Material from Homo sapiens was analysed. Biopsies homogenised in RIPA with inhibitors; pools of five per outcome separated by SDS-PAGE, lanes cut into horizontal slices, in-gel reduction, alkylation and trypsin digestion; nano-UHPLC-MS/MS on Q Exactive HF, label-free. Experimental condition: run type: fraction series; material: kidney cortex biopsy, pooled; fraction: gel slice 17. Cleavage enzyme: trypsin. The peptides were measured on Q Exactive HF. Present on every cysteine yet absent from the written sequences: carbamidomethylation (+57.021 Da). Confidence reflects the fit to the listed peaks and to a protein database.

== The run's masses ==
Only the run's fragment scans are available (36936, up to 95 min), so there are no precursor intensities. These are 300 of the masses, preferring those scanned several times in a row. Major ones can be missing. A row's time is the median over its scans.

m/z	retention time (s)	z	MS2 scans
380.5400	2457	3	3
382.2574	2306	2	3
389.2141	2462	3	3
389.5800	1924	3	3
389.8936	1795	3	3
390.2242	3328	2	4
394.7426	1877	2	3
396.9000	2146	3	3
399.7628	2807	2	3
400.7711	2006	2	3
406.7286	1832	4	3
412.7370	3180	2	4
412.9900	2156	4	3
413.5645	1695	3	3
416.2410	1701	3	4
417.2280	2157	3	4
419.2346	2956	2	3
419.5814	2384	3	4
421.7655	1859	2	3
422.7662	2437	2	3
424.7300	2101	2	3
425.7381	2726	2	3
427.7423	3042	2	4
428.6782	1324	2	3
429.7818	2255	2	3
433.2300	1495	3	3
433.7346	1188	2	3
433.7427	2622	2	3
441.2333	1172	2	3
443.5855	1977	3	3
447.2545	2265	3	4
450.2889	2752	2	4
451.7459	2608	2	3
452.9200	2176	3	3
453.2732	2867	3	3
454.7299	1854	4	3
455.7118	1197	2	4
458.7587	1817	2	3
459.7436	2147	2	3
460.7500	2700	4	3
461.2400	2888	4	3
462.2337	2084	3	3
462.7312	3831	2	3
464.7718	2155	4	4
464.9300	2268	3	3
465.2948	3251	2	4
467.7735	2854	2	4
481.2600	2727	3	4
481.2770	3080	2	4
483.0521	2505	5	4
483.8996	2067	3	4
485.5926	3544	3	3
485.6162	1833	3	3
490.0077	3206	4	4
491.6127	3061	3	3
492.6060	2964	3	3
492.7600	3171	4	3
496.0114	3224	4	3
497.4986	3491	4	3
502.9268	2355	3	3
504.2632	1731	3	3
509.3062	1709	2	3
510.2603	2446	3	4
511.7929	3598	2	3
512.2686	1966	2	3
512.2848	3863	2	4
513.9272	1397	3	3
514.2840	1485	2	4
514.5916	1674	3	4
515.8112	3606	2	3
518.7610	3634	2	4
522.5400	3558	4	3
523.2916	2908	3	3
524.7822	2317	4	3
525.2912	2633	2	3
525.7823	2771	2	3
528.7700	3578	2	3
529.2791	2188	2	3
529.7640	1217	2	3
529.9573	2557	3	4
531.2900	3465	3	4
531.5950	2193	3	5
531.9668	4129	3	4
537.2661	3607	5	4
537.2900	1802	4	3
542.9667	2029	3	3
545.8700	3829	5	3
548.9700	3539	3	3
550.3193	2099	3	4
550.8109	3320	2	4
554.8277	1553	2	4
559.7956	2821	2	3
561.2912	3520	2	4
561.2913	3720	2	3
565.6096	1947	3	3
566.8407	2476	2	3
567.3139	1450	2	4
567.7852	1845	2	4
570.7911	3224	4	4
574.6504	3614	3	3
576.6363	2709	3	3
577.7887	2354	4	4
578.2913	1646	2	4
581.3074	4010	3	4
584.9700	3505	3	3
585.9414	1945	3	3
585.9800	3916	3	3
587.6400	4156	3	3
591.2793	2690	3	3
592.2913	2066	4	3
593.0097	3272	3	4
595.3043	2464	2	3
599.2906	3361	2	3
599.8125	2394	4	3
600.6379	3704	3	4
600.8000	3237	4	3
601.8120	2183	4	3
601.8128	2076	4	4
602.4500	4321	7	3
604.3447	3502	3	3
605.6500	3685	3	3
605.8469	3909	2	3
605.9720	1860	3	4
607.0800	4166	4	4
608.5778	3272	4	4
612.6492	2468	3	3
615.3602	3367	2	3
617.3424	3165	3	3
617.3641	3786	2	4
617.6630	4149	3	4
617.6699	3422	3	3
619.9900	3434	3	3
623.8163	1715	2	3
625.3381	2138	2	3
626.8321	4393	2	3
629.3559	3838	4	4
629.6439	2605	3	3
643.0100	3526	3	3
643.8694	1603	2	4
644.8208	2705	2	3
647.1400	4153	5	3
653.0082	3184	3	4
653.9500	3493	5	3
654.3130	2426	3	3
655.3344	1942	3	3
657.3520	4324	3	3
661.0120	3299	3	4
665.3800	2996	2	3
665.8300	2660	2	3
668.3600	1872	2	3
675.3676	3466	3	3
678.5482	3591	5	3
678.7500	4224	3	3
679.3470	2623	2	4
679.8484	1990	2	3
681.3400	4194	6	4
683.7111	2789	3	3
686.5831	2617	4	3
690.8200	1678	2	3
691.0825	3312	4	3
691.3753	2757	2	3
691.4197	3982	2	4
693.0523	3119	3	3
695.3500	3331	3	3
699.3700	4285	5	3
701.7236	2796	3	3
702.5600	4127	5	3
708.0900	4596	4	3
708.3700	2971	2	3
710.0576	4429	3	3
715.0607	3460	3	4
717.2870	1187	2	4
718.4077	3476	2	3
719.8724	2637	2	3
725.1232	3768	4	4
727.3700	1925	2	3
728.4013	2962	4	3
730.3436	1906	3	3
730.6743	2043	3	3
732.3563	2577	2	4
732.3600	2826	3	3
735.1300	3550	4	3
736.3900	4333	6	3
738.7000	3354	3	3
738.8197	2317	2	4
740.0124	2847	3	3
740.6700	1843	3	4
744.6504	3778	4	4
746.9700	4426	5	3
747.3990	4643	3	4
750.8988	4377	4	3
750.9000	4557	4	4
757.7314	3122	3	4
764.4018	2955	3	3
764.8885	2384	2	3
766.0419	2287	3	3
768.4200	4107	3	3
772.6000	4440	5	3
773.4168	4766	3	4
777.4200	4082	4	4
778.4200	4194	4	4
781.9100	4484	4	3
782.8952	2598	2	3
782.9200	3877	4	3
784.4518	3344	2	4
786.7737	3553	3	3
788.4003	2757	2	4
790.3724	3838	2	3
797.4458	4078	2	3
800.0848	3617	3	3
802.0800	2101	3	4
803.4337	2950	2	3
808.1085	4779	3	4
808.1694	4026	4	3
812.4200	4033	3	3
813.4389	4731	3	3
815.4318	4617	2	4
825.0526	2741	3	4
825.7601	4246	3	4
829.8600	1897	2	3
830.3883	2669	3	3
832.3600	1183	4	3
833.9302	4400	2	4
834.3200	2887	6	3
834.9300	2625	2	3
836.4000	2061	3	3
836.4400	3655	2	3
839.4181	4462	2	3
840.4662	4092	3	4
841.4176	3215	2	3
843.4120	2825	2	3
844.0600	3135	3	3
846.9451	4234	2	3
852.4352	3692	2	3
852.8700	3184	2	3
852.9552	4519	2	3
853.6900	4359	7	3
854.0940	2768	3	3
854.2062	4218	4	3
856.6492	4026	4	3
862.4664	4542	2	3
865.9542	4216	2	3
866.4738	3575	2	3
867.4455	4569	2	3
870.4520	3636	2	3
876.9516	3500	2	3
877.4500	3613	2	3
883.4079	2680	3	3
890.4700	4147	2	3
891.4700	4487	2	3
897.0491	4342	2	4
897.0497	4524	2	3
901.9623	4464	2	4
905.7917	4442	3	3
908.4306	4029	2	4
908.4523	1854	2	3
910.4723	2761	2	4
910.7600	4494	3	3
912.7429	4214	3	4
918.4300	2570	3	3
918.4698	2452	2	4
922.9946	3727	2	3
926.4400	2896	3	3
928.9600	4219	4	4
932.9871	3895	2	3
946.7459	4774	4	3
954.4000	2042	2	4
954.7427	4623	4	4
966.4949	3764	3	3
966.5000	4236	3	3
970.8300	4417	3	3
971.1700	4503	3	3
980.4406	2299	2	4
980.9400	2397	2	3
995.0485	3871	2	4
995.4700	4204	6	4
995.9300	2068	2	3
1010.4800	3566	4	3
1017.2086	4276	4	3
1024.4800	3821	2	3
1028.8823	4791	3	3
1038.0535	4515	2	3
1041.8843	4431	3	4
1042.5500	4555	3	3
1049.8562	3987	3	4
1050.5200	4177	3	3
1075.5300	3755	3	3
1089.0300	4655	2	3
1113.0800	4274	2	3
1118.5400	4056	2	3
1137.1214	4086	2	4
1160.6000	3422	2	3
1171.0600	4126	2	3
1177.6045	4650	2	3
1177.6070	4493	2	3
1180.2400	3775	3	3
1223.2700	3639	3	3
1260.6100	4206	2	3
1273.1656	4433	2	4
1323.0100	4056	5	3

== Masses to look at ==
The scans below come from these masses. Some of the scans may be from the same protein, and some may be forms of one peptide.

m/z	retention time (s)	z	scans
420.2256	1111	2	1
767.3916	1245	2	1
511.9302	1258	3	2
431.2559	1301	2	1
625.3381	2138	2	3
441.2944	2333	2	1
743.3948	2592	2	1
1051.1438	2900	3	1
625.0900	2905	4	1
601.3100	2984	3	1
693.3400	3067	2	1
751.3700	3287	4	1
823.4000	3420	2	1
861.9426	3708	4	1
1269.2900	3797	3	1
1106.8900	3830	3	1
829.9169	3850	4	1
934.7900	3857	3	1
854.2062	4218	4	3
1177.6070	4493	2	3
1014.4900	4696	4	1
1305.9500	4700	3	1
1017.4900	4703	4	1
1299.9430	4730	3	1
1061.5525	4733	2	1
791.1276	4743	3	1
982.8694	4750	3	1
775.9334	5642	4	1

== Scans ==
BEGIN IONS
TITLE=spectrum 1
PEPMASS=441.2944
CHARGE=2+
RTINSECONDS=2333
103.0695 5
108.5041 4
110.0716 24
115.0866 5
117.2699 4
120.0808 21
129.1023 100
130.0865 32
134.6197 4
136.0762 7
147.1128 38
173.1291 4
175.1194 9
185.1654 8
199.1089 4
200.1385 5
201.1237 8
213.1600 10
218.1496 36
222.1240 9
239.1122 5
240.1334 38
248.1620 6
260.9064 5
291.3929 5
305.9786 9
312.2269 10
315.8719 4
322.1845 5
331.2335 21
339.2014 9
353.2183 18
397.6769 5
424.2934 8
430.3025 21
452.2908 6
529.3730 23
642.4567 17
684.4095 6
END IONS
Annotation: 147.1128 -> y1 +K, 218.1496 -> y2 +A, 331.2335 -> y3 +I, 430.3025 -> y4 +V, 529.3730 -> y5 +V, 642.4567 -> y6 +I, 240.1334 -> b2 +[Gln->pyro-Glu]-QK, 353.2183 -> b3 +I, 452.2908 -> b4 +V, 129.1023 -> y1-H2O, 130.0865 -> y1-NH3, 200.1385 -> y2-H2O, 201.1237 -> y2-NH3, 222.1240 -> b2-H2O, 424.2934 -> a4, 185.1654 -> IV-CO internal, 213.1600 -> IV internal, 312.2269 -> IVV internal
Candidates, best first:
  [Gln->pyro-Glu]-QKIVVIAK, probability 99%
From: Citramalyl-CoA lyase, mitochondrial (CLYBL, Q8N0X4)

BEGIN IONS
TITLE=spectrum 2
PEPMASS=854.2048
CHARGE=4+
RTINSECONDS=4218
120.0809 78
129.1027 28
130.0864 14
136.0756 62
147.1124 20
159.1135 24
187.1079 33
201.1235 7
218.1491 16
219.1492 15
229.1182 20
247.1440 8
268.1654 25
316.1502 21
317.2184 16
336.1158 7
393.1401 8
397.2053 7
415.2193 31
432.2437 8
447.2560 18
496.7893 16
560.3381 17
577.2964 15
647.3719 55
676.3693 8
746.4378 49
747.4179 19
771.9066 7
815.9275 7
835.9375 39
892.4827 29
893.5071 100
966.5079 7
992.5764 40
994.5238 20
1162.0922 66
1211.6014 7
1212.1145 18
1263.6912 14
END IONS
Annotation: 147.1124 -> y1 +K, 218.1491 -> y2 +A, 317.2184 -> y3 +V, 159.1135 -> y3++, 432.2437 -> y4 +D, 560.3381 -> y5 +K, 647.3719 -> y6 +S, 746.4378 -> y7 +V, 893.5071 -> y8 +F, 447.2560 -> y8++, 992.5764 -> y9 +V, 496.7893 -> y9++, 1263.6912 -> y12 +GDV, 815.9275 -> y15++ +FGY, 187.1079 -> b2 +VS, 415.2193 -> b4 +VE, 771.9066 -> b13++, 835.9375 -> b14++ +Q, 892.4827 -> b15++ +L, 994.5238 -> b17++ +FG, 1162.0922 -> b20++ +YGD, 1211.6014 -> b21++ +V, 129.1027 -> y1-H2O, 130.0864 -> y1-NH3, 201.1235 -> y2-NH3, 268.1654 -> b3-H2O, 397.2053 -> b4-H2O, 219.1492 -> VF-CO internal, 229.1182 -> VE internal, 247.1440 -> VF internal, 316.1502 -> SVE internal, 336.1158 -> YGD internal, 393.1401 -> GYGD internal, 120.0809 -> Imm-F, 136.0756 -> Imm-Y
Candidates, best first:
  VSVEVEKPREELFQLFGYGDVVFVSKDVAK, probability 99%
From: Ketohexokinase (KHK, P50053)

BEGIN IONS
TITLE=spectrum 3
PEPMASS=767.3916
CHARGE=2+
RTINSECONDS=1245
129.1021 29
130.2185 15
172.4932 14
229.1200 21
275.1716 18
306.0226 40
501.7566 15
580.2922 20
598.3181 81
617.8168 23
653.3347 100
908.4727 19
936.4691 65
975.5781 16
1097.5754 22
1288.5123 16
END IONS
Annotation: 275.1716 -> y2 +QK, 598.3181 -> y5 +PPE, 1097.5754 -> y9, 617.8168 -> y10++ +H, 653.3347 -> y11++ +A, 229.1200 -> b2 +ID, 936.4691 -> b8, 129.1021 -> y1-H2O, 908.4727 -> a8
Candidates, best first:
  IDAHNTRQPPEQK, probability 90%
From: Ketohexokinase (KHK, P50053)

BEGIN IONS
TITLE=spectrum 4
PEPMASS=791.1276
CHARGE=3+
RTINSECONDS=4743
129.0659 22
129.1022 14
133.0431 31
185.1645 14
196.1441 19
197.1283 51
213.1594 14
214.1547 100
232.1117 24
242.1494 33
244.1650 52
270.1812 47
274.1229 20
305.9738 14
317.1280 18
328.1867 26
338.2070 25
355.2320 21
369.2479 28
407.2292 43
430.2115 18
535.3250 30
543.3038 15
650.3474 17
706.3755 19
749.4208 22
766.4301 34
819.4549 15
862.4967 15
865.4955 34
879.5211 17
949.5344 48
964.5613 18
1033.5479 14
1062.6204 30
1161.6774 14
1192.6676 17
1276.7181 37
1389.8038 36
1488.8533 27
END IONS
Annotation: 244.1650 -> y2 +PK, 407.2292 -> y3 +Y, 535.3250 -> y4 +K, 650.3474 -> y5 +D, 749.4208 -> y6 +V, 862.4967 -> y7 +L, 949.5344 -> y8 +S, 1062.6204 -> y9 +I, 1161.6774 -> y10 +V, 1276.7181 -> y11 +D, 1389.8038 -> y12 +L, 1488.8533 -> y13 +V, 879.5211 -> y16++ +GLV, 242.1494 -> b2 +QI, 355.2320 -> b3 +L, 129.1022 -> y1-H2O, 338.2070 -> b3-NH3, 766.4301 -> b7-H2O, 865.4955 -> b8-H2O, 964.5613 -> b9-H2O, 1192.6676 -> b11-H2O, 214.1547 -> a2, 185.1645 -> LV-CO internal, 213.1594 -> LV internal, 270.1812 -> VGL internal, 274.1229 -> LC internal, 317.1280 -> CVG internal, 328.1867 -> VLD internal, 369.2479 -> VGLV internal, 430.2115 -> LCVG internal, 133.0431 -> Imm-C(cam)
Candidates, best first:
  QILCVGLVVLDVISLVDKYPK, probability 99%
From: Ketohexokinase (KHK, P50053)

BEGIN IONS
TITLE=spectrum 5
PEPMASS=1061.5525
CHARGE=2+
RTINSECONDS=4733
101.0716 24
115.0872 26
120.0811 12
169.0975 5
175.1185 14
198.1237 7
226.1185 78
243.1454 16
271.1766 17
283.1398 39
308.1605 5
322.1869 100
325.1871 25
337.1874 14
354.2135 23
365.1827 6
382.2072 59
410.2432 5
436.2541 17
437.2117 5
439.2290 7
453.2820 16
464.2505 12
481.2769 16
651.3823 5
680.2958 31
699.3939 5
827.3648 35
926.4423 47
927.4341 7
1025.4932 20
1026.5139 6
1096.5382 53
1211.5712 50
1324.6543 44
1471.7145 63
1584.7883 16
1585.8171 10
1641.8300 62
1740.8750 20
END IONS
Annotation: 175.1185 -> y1 +R, 322.1869 -> y2 +F, 437.2117 -> y3 +D, 680.2958 -> y6 +GGE, 827.3648 -> y7 +F, 926.4423 -> y8 +V, 1025.4932 -> y9 +V, 1096.5382 -> y10 +A, 1211.5712 -> y11 +D, 1324.6543 -> y12 +L, 1471.7145 -> y13 +F, 1584.7883 -> y14 +L, 1641.8300 -> y15 +G, 1740.8750 -> y16 +V, 382.2072 -> b4, 481.2769 -> b5 +V, 651.3823 -> b7 +GL, 365.1827 -> b4-NH3, 464.2505 -> b5-NH3, 354.2135 -> a4, 453.2820 -> a5, 198.1237 -> PQ-CO internal, 226.1185 -> PQ internal, 283.1398 -> GPQ internal, 325.1871 -> PQV internal, 101.0716 -> Imm-Q, 120.0811 -> Imm-F
Candidates, best first:
  VGPQVGLFLDAVVFGGEDFR, probability 99%
From: Citramalyl-CoA lyase, mitochondrial (CLYBL, Q8N0X4)

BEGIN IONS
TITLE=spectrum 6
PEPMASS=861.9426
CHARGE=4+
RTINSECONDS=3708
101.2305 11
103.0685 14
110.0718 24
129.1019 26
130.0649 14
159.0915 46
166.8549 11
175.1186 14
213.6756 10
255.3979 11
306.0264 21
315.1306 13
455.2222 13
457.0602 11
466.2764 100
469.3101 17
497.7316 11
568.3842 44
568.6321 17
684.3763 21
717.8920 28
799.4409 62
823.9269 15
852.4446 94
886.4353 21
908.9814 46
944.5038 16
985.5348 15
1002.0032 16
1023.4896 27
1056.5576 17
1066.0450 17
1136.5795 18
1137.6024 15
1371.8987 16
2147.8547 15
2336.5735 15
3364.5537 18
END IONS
Annotation: 175.1186 -> y1 +R, 466.2764 -> y4 +PPP, 684.3763 -> y6 +AF, 886.4353 -> y8 +SD, 1023.4896 -> y9 +H, 1136.5795 -> y10 +L, 717.8920 -> y13++ +GKL, 823.9269 -> y15++ +PD, 852.4446 -> y16++ +G, 568.6321 -> y16+++, 908.9814 -> y17++ +L, 944.5038 -> y18++ +A, 1002.0032 -> y19++ +D, 1066.0450 -> y21++ +GA, 469.3101 -> b5, 568.3842 -> b6 +V, 799.4409 -> b8 +CA, 985.5348 -> b9 +W, 1056.5576 -> b10 +A, 315.1306 -> GADA internal, 110.0718 -> Imm-H, 159.0915 -> Imm-W
Candidates, best first:
  KGAVLVCAWAEEGADALGPDGKLLHSDAFPPPR, probability 99%
From: Ketohexokinase (KHK, P50053)

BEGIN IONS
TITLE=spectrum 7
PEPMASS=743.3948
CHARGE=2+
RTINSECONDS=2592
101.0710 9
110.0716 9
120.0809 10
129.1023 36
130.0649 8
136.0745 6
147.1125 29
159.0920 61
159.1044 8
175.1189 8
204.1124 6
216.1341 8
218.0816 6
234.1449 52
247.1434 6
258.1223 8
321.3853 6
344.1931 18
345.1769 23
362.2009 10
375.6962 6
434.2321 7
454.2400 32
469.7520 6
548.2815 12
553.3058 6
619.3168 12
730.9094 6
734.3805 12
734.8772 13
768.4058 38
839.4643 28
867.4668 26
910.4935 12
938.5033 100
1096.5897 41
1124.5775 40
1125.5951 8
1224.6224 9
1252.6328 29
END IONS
Annotation: 147.1125 -> y1 +K, 234.1449 -> y2 +S, 362.2009 -> y3 +Q, 548.2815 -> y4 +W, 619.3168 -> y5 +A, 454.2400 -> b4, 553.3058 -> b5 +V, 768.4058 -> b7 +SQ, 867.4668 -> b8 +V, 434.2321 -> b8++, 938.5033 -> b9 +A, 469.7520 -> b9++, 1124.5775 -> b10 +W, 1252.6328 -> b11 +Q, 129.1023 -> y1-H2O, 216.1341 -> y2-H2O, 344.1931 -> y3-H2O, 345.1769 -> y3-NH3, 375.6962 -> b7-H2O++, 1096.5897 -> a10, 734.3805 -> prec-H2O++, 734.8772 -> prec-NH3++, 258.1223 -> AW internal, 101.0710 -> Imm-Q, 159.0920 -> Imm-W
Candidates, best first:
  [Delta:H(2)C(2)]-RGVDVSQVAWQSK, probability 60%
From: Ketohexokinase (KHK, P50053), if the peptide is right

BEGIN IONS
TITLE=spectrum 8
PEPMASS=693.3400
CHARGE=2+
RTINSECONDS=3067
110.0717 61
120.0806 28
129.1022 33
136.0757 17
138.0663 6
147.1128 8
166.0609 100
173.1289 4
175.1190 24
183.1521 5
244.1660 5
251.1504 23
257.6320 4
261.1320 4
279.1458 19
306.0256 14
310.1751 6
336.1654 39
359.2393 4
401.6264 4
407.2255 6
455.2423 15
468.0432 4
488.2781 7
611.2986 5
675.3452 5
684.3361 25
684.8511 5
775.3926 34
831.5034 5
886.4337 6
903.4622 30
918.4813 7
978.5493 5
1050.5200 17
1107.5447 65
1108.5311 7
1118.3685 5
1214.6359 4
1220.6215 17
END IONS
Annotation: 175.1190 -> y1 +R, 359.2393 -> y3 +AL, 488.2781 -> y4 +E, 775.3926 -> y7 +SAE, 903.4622 -> y8 +Q, 1050.5200 -> y9 +F, 1107.5447 -> y10 +G, 1220.6215 -> y11 +L, 166.0609 -> b1 +[Formyl]-H, 279.1458 -> b2 +L, 336.1654 -> b3 +G, 611.2986 -> b5 +FQ, 886.4337 -> y8-NH3, 261.1320 -> b2-H2O, 138.0663 -> a1, 251.1504 -> a2, 684.3361 -> prec-H2O++, 110.0717 -> Imm-H, 120.0806 -> Imm-F
Candidates, best first:
  [Formyl]-HLGFQSAEEALR, probability 90%
From: Ketohexokinase (KHK, P50053)

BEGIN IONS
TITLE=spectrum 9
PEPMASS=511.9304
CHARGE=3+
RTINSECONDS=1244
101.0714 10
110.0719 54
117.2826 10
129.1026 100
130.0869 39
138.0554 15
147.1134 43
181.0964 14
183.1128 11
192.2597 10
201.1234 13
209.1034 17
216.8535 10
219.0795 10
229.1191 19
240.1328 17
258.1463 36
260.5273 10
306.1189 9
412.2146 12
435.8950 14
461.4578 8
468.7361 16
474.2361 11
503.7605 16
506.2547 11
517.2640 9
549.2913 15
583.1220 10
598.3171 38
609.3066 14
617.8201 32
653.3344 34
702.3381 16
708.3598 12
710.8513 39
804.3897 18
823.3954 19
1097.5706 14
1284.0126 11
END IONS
The same neutral mass as scan 3, in a different charge state and at about the same time. Recurring here: scan 3's b2, y5, y9, y10++ and y11++.
Annotation: 147.1134 -> y1 +K, 598.3171 -> y5, 1097.5706 -> y9, 549.2913 -> y9++, 617.8201 -> y10++ +H, 412.2146 -> y10+++, 653.3344 -> y11++ +A, 435.8950 -> y11+++, 710.8513 -> y12++ +D, 474.2361 -> y12+++, 229.1191 -> b2 +ID, 468.7361 -> b8++, 517.2640 -> b9++ +P, 129.1026 -> y1-H2O, 130.0869 -> y1-NH3, 258.1463 -> y2-NH3, 609.3066 -> y10-NH3++, 702.3381 -> y12-NH3++, 201.1234 -> a2, 506.2547 -> prec-NH3+++, 209.1034 -> AH internal, 101.0714 -> Imm-Q, 110.0719 -> Imm-H
Candidates, best first:
  IDAHNTRQPPEQK, probability 99%
From: Ketohexokinase (KHK, P50053)

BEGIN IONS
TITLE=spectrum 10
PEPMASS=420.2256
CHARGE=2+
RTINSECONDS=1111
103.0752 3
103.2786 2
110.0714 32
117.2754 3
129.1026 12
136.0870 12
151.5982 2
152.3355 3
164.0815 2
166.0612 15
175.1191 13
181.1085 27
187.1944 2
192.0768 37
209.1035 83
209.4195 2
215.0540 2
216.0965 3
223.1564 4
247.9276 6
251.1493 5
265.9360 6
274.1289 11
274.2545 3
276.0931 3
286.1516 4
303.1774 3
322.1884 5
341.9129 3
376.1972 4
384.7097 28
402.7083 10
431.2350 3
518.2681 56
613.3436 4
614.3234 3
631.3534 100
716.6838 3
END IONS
Annotation: 175.1191 -> y1 +R, 303.1774 -> y2 +Q, 431.2350 -> y3 +Q, 518.2681 -> y4 +S, 631.3534 -> y5 +L, 384.7097 -> y6++ +H, 209.1035 -> b2 +AH, 322.1884 -> b3 +L, 286.1516 -> y2-NH3, 613.3436 -> y5-H2O, 614.3234 -> y5-NH3, 376.1972 -> y6-NH3++, 181.1085 -> a2, 216.0965 -> SQ internal, 223.1564 -> HL-CO internal, 251.1493 -> HL internal, 110.0714 -> Imm-H
Candidates, best first:
  AHLSQQR, probability 90%
From: Nuclear receptor-interacting protein 2 (NRIP2, Q9BQI9)

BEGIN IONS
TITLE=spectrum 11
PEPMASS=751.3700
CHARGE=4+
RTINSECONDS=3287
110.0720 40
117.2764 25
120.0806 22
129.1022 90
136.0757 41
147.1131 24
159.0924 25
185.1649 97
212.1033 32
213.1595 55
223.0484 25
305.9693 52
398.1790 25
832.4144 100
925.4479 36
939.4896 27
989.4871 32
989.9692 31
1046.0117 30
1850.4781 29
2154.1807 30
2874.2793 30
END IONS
Annotation: 939.4896 -> y8, 832.4144 -> y14++, 925.4479 -> y16++ +GE, 989.4871 -> y17++ +Q, 1046.0117 -> y18++ +L, 213.1595 -> b2 +LV, 185.1649 -> a2, 212.1033 -> PN internal, 398.1790 -> PNW internal, 110.0720 -> Imm-H, 159.0924 -> Imm-W
Candidates, best first:
  LVEGN[Deamidated]PNWLQGEPPRMQDLIHGQESR as its M+1 isotope, probability 25%
  LVEGNPN[Deamidated]WLQGEPPRMQDLIHGQESR as its M+1 isotope, probability 20%
  LVEGNPNWLQGEPPRMQDLIHGQESR as its M+2 isotope, probability 10%
From: Nuclear receptor-interacting protein 2 (NRIP2, Q9BQI9), if the peptide is right

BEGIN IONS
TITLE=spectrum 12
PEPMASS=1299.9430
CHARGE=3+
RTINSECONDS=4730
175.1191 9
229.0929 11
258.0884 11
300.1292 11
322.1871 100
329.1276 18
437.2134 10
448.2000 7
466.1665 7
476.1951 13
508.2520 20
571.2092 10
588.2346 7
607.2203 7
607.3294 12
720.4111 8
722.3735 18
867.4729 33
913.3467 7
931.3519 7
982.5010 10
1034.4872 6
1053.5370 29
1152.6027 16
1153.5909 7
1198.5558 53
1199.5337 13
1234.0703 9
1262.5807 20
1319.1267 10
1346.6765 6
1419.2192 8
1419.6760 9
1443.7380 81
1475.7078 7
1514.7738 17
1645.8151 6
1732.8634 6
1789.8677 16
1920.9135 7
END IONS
Annotation: 175.1191 -> y1 +R, 322.1871 -> y2 +F, 437.2134 -> y3 +D, 508.2520 -> y4 +A, 720.4111 -> y6 +LV, 867.4729 -> y7 +F, 982.5010 -> y8 +D, 1053.5370 -> y9 +A, 1152.6027 -> y10 +V, 1346.6765 -> y12 +GH, 1443.7380 -> y13 +P, 722.3735 -> y13++, 1514.7738 -> y14 +A, 1645.8151 -> y15 +M, 1732.8634 -> y16 +S, 1789.8677 -> y17 +G, 1920.9135 -> y18 +M, 1034.4872 -> y19++ +F, 1198.5558 -> y22++ +PCA, 1234.0703 -> y23++ +A, 1262.5807 -> y24++ +G, 1319.1267 -> y25++ +L, 229.0929 -> b3 +GGN, 300.1292 -> b4 +A, 588.2346 -> b7 +SNS, 571.2092 -> b7-NH3, 931.3519 -> b10-NH3, 258.0884 -> PC internal, 329.1276 -> APC internal, 476.1951 -> PCAF internal
Candidates, best first:
  GGNASNSCTVLSLLGAPCAFMGSMAPGHVADFLVADFR, probability 99%
From: Ketohexokinase (KHK, P50053)

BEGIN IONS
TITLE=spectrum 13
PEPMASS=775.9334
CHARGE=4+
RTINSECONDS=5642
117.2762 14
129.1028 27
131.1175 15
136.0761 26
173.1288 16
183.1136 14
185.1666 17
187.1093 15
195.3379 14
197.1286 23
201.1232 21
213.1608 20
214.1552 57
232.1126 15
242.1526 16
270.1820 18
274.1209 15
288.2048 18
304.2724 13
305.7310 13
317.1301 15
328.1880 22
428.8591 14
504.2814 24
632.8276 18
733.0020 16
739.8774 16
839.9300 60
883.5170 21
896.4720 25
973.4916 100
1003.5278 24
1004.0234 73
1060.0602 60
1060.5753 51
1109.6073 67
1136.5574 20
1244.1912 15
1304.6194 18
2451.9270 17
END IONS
Compared with scan 4, the neutral mass is about 729.34 Da heavier. The peaks in common include that scan's b2. Moved by the same mass, divided by the ion's charge: that scan's y2 to 973.4916 (y8 here), y3 to 1136.5574 (y9 here), y16++ to 1244.1912 (y22++ here).
Annotation: 288.2048 -> y2 +IR, 504.2814 -> y4 +SE, 973.4916 -> y8, 1136.5574 -> y9 +Y, 632.8276 -> y10++ +K, 739.8774 -> y12++ +VD, 839.9300 -> y14++ +SL, 896.4720 -> y15++ +I, 1003.5278 -> y17++ +DV, 1060.0602 -> y18++ +L, 1109.6073 -> y19++ +V, 1244.1912 -> y22++ +GLV, 242.1526 -> b2 +QI, 883.5170 -> b8, 214.1552 -> a2, 173.1288 -> IS-CO internal, 183.1136 -> IS-H2O internal, 185.1666 -> LV-CO internal, 201.1232 -> IS internal, 213.1608 -> LV internal, 270.1820 -> VGL internal, 274.1209 -> LC internal, 317.1301 -> CVG internal, 328.1880 -> VLD internal, 136.0761 -> Imm-Y
Candidates, best first:
  QILCVGLVVLDVISLVDKYPKEDSEIR, probability 99%
From: Ketohexokinase (KHK, P50053)

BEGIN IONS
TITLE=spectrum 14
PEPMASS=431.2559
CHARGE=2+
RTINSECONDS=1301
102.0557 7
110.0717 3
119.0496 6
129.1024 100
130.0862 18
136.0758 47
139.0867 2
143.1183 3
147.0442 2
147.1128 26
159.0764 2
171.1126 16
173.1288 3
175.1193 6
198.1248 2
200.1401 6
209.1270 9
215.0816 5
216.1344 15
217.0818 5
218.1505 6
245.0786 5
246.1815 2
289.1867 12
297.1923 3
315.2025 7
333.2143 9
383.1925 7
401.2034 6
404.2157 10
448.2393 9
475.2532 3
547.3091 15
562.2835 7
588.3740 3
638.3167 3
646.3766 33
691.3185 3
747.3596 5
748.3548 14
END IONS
Annotation: 147.1128 -> y1 +K, 246.1815 -> y2 +V, 333.2143 -> y3 +S, 448.2393 -> y4 +D, 547.3091 -> y5 +V, 646.3766 -> y6 +V, 216.1344 -> b2 +SK, 315.2025 -> b3 +V, 129.1024 -> y1-H2O, 130.0862 -> y1-NH3, 198.1248 -> b2-H2O, 297.1923 -> b3-H2O, 401.2034 -> VVDS internal
Candidates, best first:
  SKVVDSVK, probability 99%
From: AKT-interacting protein (AKTIP, Q9H8T0)

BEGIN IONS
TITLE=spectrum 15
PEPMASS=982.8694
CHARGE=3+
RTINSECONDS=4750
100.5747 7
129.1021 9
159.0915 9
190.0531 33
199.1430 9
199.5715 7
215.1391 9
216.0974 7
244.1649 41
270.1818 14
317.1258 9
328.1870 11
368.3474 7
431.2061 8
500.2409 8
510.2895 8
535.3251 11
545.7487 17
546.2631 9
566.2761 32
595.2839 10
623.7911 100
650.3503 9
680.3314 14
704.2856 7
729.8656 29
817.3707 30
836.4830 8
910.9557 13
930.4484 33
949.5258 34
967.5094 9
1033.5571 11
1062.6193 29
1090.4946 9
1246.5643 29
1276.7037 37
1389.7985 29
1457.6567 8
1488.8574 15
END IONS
Against scan 4, this peptide measures about 575.23 Da heavier. Recurring here: scan 4's y2, y4, y5, y8, y9, y11, y12 and y13. Moved by the same mass: that scan's b2 to 817.3707 (b6 here), b3 to 930.4484 (b7 here).
Annotation: 244.1649 -> y2 +PK, 535.3251 -> y4 +KY, 650.3503 -> y5 +D, 949.5258 -> y8 +SLV, 1062.6193 -> y9 +I, 1276.7037 -> y11 +DV, 1389.7985 -> y12 +L, 1488.8574 -> y13 +V, 190.0531 -> b1 +[Acetyl]-M[Oxidation], 704.2856 -> b5, 817.3707 -> b6 +I, 930.4484 -> b7 +L, 1090.4946 -> b8 +C, 545.7487 -> b8++, 595.2839 -> b9++ +V, 1246.5643 -> b10 +G, 623.7911 -> b10++, 680.3314 -> b11++ +L, 729.8656 -> b12++ +V, 129.1021 -> y1-H2O, 199.1430 -> VV internal, 270.1818 -> VGL internal, 317.1258 -> CVG internal, 328.1870 -> VLD internal
Candidates, best first:
  [Acetyl]-M[Oxidation]EEKQILCVGLVVLDVISLVDKYPK, probability 99%
From: Ketohexokinase (KHK, P50053)

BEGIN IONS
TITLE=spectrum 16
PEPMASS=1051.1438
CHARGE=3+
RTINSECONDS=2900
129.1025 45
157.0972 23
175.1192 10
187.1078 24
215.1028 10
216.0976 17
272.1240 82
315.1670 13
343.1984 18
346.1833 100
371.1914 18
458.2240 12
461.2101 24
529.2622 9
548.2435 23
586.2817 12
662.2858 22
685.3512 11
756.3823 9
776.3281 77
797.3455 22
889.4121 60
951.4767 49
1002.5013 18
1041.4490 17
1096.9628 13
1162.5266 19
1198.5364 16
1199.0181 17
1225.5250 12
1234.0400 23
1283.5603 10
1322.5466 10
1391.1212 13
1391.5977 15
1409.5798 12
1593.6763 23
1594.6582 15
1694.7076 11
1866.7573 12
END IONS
Annotation: 175.1192 -> y1 +R, 346.1833 -> y3 +GN, 461.2101 -> y4 +N[Deamidated], 548.2435 -> y5 +S, 662.2858 -> y6 +N, 776.3281 -> y7 +N, 889.4121 -> y8 +I, 1002.5013 -> y9 +I, 1162.5266 -> y10 +C, 1322.5466 -> y11 +C, 1409.5798 -> y12 +S, 1593.6763 -> y14 +PS, 797.3455 -> y14++, 1694.7076 -> y15 +T, 1866.7573 -> y17 +GD, 1041.4490 -> y19++ +SK, 1234.0400 -> y22++ +AWQ, 1283.5603 -> y23++ +V, 1391.1212 -> y25++ +SQ, 157.0972 -> b2 +GV, 272.1240 -> b3 +D, 371.1914 -> b4 +V, 458.2240 -> b5 +S, 586.2817 -> b6 +Q, 685.3512 -> b7 +V, 756.3823 -> b8 +A, 1096.9628 -> y20-NH3++, 1225.5250 -> y22-NH3++, 129.1025 -> a2, 343.1984 -> a4, 187.1078 -> VS internal, 215.1028 -> VD internal, 216.0976 -> SQ internal, 315.1670 -> VSQ internal
Candidates, best first:
  GVDVSQVAWQSKGDTPSSCCIINNSN[Deamidated]GNR, probability 98%
From: Ketohexokinase (KHK, P50053)

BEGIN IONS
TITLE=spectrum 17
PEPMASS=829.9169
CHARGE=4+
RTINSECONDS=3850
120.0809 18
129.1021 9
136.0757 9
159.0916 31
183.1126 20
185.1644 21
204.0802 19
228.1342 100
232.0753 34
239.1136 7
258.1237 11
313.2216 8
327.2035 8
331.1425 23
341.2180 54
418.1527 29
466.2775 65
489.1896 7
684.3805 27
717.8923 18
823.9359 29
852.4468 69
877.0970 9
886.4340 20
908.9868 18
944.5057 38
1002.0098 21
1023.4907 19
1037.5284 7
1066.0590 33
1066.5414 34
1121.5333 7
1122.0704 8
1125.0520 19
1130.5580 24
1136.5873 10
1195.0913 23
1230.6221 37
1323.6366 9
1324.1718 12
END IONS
Compared with scan 6, this peptide measures about 128.10 Da lighter. Shared peaks include that scan's y10, y13++, y15++, y16++, y17++, y18++, y19++ and y21++.
Annotation: 466.2775 -> y4, 684.3805 -> y6 +AF, 886.4340 -> y8 +SD, 1023.4907 -> y9 +H, 1136.5873 -> y10 +L, 717.8923 -> y13++ +GKL, 823.9359 -> y15++ +PD, 852.4468 -> y16++ +G, 908.9868 -> y17++ +L, 944.5057 -> y18++ +A, 1002.0098 -> y19++ +D, 1037.5284 -> y20++ +A, 1066.0590 -> y21++ +G, 1130.5580 -> y22++ +E, 1195.0913 -> y23++ +E, 1230.6221 -> y24++ +A, 1323.6366 -> y25++ +W, 228.1342 -> b3 +GAV, 341.2180 -> b4 +L, 1122.0704 -> y22-NH3++, 313.2216 -> a4, 204.0802 -> CA-CO internal, 232.0753 -> CA internal, 258.1237 -> AW internal, 331.1425 -> VCA internal, 418.1527 -> CAW internal, 489.1896 -> CAWA internal, 120.0809 -> Imm-F, 159.0916 -> Imm-W
Candidates, best first:
  GAVLVCAWAEEGADALGPDGKLLHSDAFPPPR, probability 99%
From: Ketohexokinase (KHK, P50053)

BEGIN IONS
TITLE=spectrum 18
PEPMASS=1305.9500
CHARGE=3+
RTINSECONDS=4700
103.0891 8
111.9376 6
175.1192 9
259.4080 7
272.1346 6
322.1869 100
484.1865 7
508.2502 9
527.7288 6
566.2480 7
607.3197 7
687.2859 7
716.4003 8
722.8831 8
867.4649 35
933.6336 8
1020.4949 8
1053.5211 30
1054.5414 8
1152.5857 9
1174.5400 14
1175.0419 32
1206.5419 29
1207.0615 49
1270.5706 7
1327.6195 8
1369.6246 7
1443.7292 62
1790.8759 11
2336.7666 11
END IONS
Annotation: 175.1192 -> y1 +R, 322.1869 -> y2 +F, 508.2502 -> y4 +AD, 607.3197 -> y5 +V, 867.4649 -> y7 +FL, 1053.5211 -> y9 +AD, 1152.5857 -> y10 +V, 1443.7292 -> y13 +PGH, 1206.5419 -> y22++, 1270.5706 -> y24++ +GA, 1174.5400 -> y22-CH4SO++, 484.1865 -> b6-NH3, 1175.0419 -> y22-CH4SO++ isotope
Candidates, best first:
  GGNASNSCTVLSLLGAPCAFMGSM[Oxidation]APGHVADFLVADFR as its M+2 isotope, probability 40%
  GGNASNSCTVLSLLGAPCAFM[Oxidation]GSMAPGHVADFLVADFR as its M+2 isotope, probability 40%
From: Ketohexokinase (KHK, P50053), if the peptide is right

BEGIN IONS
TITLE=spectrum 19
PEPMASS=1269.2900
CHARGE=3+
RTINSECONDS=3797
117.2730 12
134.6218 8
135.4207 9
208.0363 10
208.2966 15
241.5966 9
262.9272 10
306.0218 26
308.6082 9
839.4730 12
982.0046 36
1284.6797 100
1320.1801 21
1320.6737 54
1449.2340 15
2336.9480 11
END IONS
Annotation: 982.0046 -> y16++, 1284.6797 -> y22++, 1320.1801 -> y23++ +A, 1320.6737 -> y23++ isotope
Candidates, best first:
  FQASEEESWAAPPPVSQPPPCNRLPPELFEQLR as its M+2 isotope, probability 55%
From: UNC5C-like protein (UNC5CL, Q8IV45), if the peptide is right

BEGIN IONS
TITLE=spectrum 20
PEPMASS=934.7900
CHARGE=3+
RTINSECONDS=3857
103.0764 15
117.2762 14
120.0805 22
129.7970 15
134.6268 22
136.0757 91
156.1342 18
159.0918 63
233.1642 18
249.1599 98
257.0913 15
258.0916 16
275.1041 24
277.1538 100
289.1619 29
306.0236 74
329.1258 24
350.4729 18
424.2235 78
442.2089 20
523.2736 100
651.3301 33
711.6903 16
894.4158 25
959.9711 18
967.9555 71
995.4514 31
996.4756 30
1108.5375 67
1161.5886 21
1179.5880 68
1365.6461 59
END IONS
Annotation: 289.1619 -> y3 +GGR, 523.2736 -> y5 +PH, 651.3301 -> y6 +Q, 894.4158 -> y8 +NE, 995.4514 -> y9 +T, 1108.5375 -> y10 +L, 1179.5880 -> y11 +A, 1365.6461 -> y12 +W, 967.9555 -> y17++, 277.1538 -> b2 +IY, 424.2235 -> b3 +F, 1161.5886 -> y11-H2O, 249.1599 -> a2, 258.0916 -> PC internal, 329.1258 -> PCA internal, 442.2089 -> PCAL internal, 120.0805 -> Imm-F, 136.0757 -> Imm-Y, 159.0918 -> Imm-W
Candidates, best first:
  IYFLNNTPCALQWALTNEQPHGGR as its M+2 isotope, probability 30%
  IYFLN[Deamidated]NTPCALQWALTNEQPHGGR as its M+1 isotope, probability 30%
  IYFLNN[Deamidated]TPCALQWALTNEQPHGGR as its M+1 isotope, probability 25%
From: UNC5C-like protein (UNC5CL, Q8IV45)

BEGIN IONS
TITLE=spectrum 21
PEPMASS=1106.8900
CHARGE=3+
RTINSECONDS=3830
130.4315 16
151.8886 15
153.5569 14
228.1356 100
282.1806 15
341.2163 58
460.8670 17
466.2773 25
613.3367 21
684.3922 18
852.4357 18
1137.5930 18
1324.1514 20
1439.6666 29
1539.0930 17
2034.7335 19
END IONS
Annotation: 466.2773 -> y4, 613.3367 -> y5 +F, 684.3922 -> y6 +A, 852.4357 -> y16++, 228.1356 -> b3 +GAV, 341.2163 -> b4 +L
Candidates, best first:
  GAVLVCAWAEEGADALGPDGKLLHSDAFPPPR as its M+2 isotope, probability 60%
From: Ketohexokinase (KHK, P50053), if the peptide is right

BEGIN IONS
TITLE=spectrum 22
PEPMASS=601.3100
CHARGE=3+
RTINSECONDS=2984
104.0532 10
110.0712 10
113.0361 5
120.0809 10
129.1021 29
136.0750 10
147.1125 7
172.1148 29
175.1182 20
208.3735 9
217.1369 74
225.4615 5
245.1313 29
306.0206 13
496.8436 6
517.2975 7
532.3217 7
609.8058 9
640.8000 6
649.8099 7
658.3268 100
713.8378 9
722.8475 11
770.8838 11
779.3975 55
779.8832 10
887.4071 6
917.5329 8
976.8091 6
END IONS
Annotation: 175.1182 -> y1 +R, 517.2975 -> y3 +WR, 609.8058 -> y10++, 658.3268 -> y11++ +P, 722.8475 -> y12++ +E, 245.1313 -> b2 +ML, 887.4071 -> y7-NH3, 649.8099 -> y11-NH3++, 713.8378 -> y12-H2O++, 770.8838 -> y13-NH3++, 217.1369 -> a2, 104.0532 -> Imm-M
Candidates, best first:
  MLLEPNSITGNDWRR, probability 90%
From: UNC5C-like protein (UNC5CL, Q8IV45)

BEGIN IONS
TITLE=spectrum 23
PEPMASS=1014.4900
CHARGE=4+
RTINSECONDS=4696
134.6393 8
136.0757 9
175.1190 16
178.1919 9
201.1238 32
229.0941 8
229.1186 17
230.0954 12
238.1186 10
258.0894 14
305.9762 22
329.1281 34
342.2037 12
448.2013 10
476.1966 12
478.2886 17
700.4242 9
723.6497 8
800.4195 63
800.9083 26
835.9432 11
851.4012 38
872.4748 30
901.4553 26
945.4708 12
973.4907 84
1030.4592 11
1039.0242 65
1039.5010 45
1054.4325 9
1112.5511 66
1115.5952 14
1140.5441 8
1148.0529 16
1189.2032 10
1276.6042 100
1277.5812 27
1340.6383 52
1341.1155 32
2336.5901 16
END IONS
Annotation: 175.1190 -> y1 +R, 478.2886 -> y3 +FR, 800.4195 -> y14++, 835.9432 -> y15++ +A, 901.4553 -> y16++ +M, 973.4907 -> y18++ +GS, 1039.0242 -> y19++ +M, 1112.5511 -> y20++ +F, 1148.0529 -> y21++ +A, 1276.6042 -> y23++ +PC, 851.4012 -> y23+++, 1340.6383 -> y25++ +GA, 229.0941 -> b3 +GGN, 201.1238 -> TV internal, 230.0954 -> PC-CO internal, 258.0894 -> PC internal, 329.1281 -> APC internal, 476.1966 -> PCAF internal
Candidates, best first:
  GGNASNSCTVLSLLGAPCAFMGSMAPGHVADFLVADFRR as its M+1 isotope, probability 80%
  GGNASN[Deamidated]SCTVLSLLGAPCAFMGSMAPGHVADFLVADFRR, probability 10%
From: Ketohexokinase (KHK, P50053)

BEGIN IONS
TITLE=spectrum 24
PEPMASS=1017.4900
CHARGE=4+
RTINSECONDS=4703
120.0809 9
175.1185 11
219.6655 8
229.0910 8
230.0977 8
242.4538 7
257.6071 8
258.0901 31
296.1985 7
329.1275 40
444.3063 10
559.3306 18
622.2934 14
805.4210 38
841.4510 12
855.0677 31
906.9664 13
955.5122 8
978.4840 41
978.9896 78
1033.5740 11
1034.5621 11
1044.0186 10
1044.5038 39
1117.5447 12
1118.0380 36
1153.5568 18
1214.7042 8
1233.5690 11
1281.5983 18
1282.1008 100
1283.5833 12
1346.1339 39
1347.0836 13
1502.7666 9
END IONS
Annotation: 175.1185 -> y1 +R, 444.3063 -> y3 +LR, 559.3306 -> y4 +D, 1033.5740 -> y8, 805.4210 -> y14++, 978.4840 -> y18++, 1044.0186 -> y19++ +M, 1117.5447 -> y20++ +F, 1281.5983 -> y23++ +PCA, 229.0910 -> b3 +GGN, 329.1275 -> APC internal, 120.0809 -> Imm-F, 978.9896 -> y18++ isotope, 1118.0380 -> y20++ isotope, 1282.1008 -> y23++ isotope
Candidates, best first:
  GGNASNSCTVLSLLGAPCAFMGSMAPGHVADFVLDDLRR as its M+3 isotope, probability 75%
  GGNASN[Deamidated]SCTVLSLLGAPCAFMGSMAPGHVADFVLDDLRR as its M+2 isotope, probability 10%
From: a variant or close relative of Ketohexokinase (KHK, P50053)

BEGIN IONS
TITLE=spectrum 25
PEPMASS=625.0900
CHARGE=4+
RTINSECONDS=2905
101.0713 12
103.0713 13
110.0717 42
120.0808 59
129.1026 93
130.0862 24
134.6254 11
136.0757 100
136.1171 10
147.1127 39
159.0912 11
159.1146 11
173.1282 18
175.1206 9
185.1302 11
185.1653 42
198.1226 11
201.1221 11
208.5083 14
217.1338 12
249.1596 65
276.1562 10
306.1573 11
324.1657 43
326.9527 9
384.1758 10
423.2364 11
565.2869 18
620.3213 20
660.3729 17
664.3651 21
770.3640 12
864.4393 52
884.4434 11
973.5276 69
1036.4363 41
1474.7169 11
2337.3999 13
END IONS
Annotation: 147.1127 -> y1 +K, 276.1562 -> y2 +E, 620.3213 -> y5 +SKE, 864.4393 -> y7 +PF, 973.5276 -> y17++, 324.1657 -> b3 +SVH, 423.2364 -> b4 +V, 664.3651 -> b7 +AGL, 129.1026 -> y1-H2O, 130.0862 -> y1-NH3, 306.1573 -> b3-H2O, 159.1146 -> a2, 173.1282 -> LS-CO internal, 201.1221 -> LS internal, 101.0713 -> Imm-Q, 110.0717 -> Imm-H, 120.0808 -> Imm-F, 159.0912 -> Imm-W
Candidates, best first:
  SVHVAGLSWVKPGSVQPFSKEEK as its M+1 isotope, probability 90%
From: AKT-interacting protein (AKTIP, Q9H8T0)

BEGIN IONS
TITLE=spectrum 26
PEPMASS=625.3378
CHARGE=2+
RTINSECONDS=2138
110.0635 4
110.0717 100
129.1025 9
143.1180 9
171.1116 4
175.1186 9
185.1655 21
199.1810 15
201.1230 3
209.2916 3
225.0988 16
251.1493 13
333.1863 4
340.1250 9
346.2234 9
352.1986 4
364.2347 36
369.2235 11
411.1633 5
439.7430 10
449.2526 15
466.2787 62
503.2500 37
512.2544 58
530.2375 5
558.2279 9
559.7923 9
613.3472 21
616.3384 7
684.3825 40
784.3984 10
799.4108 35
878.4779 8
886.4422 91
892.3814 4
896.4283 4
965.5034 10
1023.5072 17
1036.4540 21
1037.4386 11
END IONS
Compared with scan 17, this peptide measures about 2066.98 Da lighter. Shared peaks include that scan's y4, y6, y8 and y9.
Annotation: 175.1186 -> y1 +R, 369.2235 -> y3 +PP, 466.2787 -> y4 +P, 613.3472 -> y5 +F, 684.3825 -> y6 +A, 799.4108 -> y7 +D, 886.4422 -> y8 +S, 1023.5072 -> y9 +H, 512.2544 -> y9++, 364.2347 -> b3 +LLH, 784.3984 -> b7, 352.1986 -> y3-NH3, 449.2526 -> y4-NH3, 503.2500 -> y9-H2O++, 559.7923 -> y10-H2O++, 346.2234 -> b3-H2O, 199.1810 -> a2, 616.3384 -> prec-H2O++, 225.0988 -> HS internal, 251.1493 -> LH internal, 340.1250 -> HSD internal, 411.1633 -> HSDA internal, 110.0717 -> Imm-H
Candidates, best first:
  LLHSDAFPPPR, probability 99%
From: Ketohexokinase (KHK, P50053)

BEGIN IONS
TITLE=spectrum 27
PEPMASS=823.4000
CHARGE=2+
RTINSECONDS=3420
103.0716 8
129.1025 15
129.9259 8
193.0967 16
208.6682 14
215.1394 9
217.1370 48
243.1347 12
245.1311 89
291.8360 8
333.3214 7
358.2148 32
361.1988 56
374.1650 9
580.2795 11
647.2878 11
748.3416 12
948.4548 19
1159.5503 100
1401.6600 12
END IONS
Annotation: 361.1988 -> y2 +WR, 647.2878 -> y5 +GND, 748.3416 -> y6 +T, 948.4548 -> y8 +SI, 1159.5503 -> y10 +PN, 580.2795 -> y10++, 1401.6600 -> y12 +LE, 245.1311 -> b2 +ML, 358.2148 -> b3 +L, 217.1370 -> a2, 215.1394 -> IT internal, 243.1347 -> LE internal
Candidates, best first:
  MLLEPNSITGNDWR, probability 90%
From: UNC5C-like protein (UNC5CL, Q8IV45)

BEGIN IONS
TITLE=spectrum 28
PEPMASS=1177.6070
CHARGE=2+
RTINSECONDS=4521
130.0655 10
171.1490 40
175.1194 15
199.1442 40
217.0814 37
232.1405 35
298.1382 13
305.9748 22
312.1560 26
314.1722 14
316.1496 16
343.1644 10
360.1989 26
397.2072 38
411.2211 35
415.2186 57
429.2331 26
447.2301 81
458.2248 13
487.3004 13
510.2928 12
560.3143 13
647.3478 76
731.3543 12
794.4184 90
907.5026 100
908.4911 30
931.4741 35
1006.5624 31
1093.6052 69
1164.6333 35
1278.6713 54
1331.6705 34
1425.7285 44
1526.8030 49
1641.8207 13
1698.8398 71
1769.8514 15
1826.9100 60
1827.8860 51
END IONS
Annotation: 175.1194 -> y1 +R, 232.1405 -> y2 +G, 360.1989 -> y3 +Q, 447.2301 -> y4 +S, 560.3143 -> y5 +L, 647.3478 -> y6 +S, 794.4184 -> y7 +F, 907.5026 -> y8 +I, 1006.5624 -> y9 +V, 1093.6052 -> y10 +S, 1164.6333 -> y11 +A, 1278.6713 -> y12 +N, 1425.7285 -> y13 +F, 1526.8030 -> y14 +T, 1641.8207 -> y15 +D, 1698.8398 -> y16 +G, 1769.8514 -> y17 +A, 1826.9100 -> y18 +G, 199.1442 -> b2 +VV, 314.1722 -> b3 +D, 415.2186 -> b4 +T, 397.2072 -> b4-H2O, 510.2928 -> b5-H2O, 171.1490 -> a2, 217.0814 -> DT internal, 298.1382 -> VDT-H2O internal, 316.1496 -> VDT internal, 429.2331 -> VDTL internal
Candidates, best first:
  VVDTLGAGDTFNASVIFSLSQGR, probability 99%
From: Ketohexokinase (KHK, P50053)

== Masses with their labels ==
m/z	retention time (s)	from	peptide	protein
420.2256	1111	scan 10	AHLSQQR	NRIP2
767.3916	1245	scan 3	IDAHNTRQPPEQK	KHK
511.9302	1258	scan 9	IDAHNTRQPPEQK	KHK
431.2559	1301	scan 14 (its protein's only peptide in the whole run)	SKVVDSVK	AKTIP (rests on one peptide)
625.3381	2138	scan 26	LLHSDAFPPPR	KHK
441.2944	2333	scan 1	[Gln->pyro-Glu]-QKIVVIAK	CLYBL
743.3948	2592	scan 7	[Delta:H(2)C(2)]-RGVDVSQVAWQSK (uncertain)	KHK, if the peptide is right
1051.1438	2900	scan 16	GVDVSQVAWQSKGDTPSSCCIINNSN[Deamidated]GNR	KHK
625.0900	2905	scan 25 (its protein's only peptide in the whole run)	SVHVAGLSWVKPGSVQPFSKEEK as its M+1 isotope	AKTIP (rests on one peptide)
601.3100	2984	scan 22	MLLEPNSITGNDWRR	UNC5CL
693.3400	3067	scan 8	[Formyl]-HLGFQSAEEALR	KHK
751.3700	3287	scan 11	LVEGN[Deamidated]PNWLQGEPPRMQDLIHGQESR as its M+1 isotope (only a guess)	NRIP2, if the peptide is right
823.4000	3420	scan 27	MLLEPNSITGNDWR	UNC5CL
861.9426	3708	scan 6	KGAVLVCAWAEEGADALGPDGKLLHSDAFPPPR	KHK
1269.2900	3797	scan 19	FQASEEESWAAPPPVSQPPPCNRLPPELFEQLR as its M+2 isotope (uncertain)	UNC5CL, if the peptide is right
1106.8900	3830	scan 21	GAVLVCAWAEEGADALGPDGKLLHSDAFPPPR as its M+2 isotope (uncertain)	KHK, if the peptide is right
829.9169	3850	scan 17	GAVLVCAWAEEGADALGPDGKLLHSDAFPPPR	KHK
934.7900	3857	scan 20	IYFLNNTPCALQWALTNEQPHGGR as its M+2 isotope (uncertain)	UNC5CL
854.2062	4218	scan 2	VSVEVEKPREELFQLFGYGDVVFVSKDVAK	KHK
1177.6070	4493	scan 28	VVDTLGAGDTFNASVIFSLSQGR	KHK
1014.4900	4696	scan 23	GGNASNSCTVLSLLGAPCAFMGSMAPGHVADFLVADFRR as its M+1 isotope (uncertain)	KHK
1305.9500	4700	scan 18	GGNASNSCTVLSLLGAPCAFMGSM[Oxidation]APGHVADFLVADFR as its M+2 isotope (only a guess)	KHK, if the peptide is right
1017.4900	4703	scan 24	GGNASNSCTVLSLLGAPCAFMGSMAPGHVADFVLDDLRR as its M+3 isotope (uncertain)	a variant or close relative of KHK
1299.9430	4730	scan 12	GGNASNSCTVLSLLGAPCAFMGSMAPGHVADFLVADFR	KHK
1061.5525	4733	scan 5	VGPQVGLFLDAVVFGGEDFR	CLYBL
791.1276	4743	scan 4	QILCVGLVVLDVISLVDKYPK	KHK
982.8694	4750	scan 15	[Acetyl]-M[Oxidation]EEKQILCVGLVVLDVISLVDKYPK	KHK
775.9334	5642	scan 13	QILCVGLVVLDVISLVDKYPKEDSEIR	KHK

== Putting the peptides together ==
- Scans 1 and 5: 2 peptides of Citramalyl-CoA lyase, mitochondrial (CLYBL, Q8N0X4). These scans cover residues 189-208 and 227-234 of its 340 residues.
- Scans 2, 3, 4, 6, 8, 9, 12, 13, 15, 16, 17, 23, 24, 26 and 28: 14 peptides of Ketohexokinase (KHK, P50053) or of its close relatives. Scans 7, 18 and 21 may belong here too.
- Scans 14 and 25: 2 peptides of AKT-interacting protein (AKTIP, Q9H8T0). These scans cover residues 211-218 and 266-288 of its 292 residues.
- Scans 20, 22 and 27: 3 peptides of UNC5C-like protein (UNC5CL, Q8IV45). These scans cover residues 267-290 and 418-432 of its 518 residues. Scan 19 may belong here too.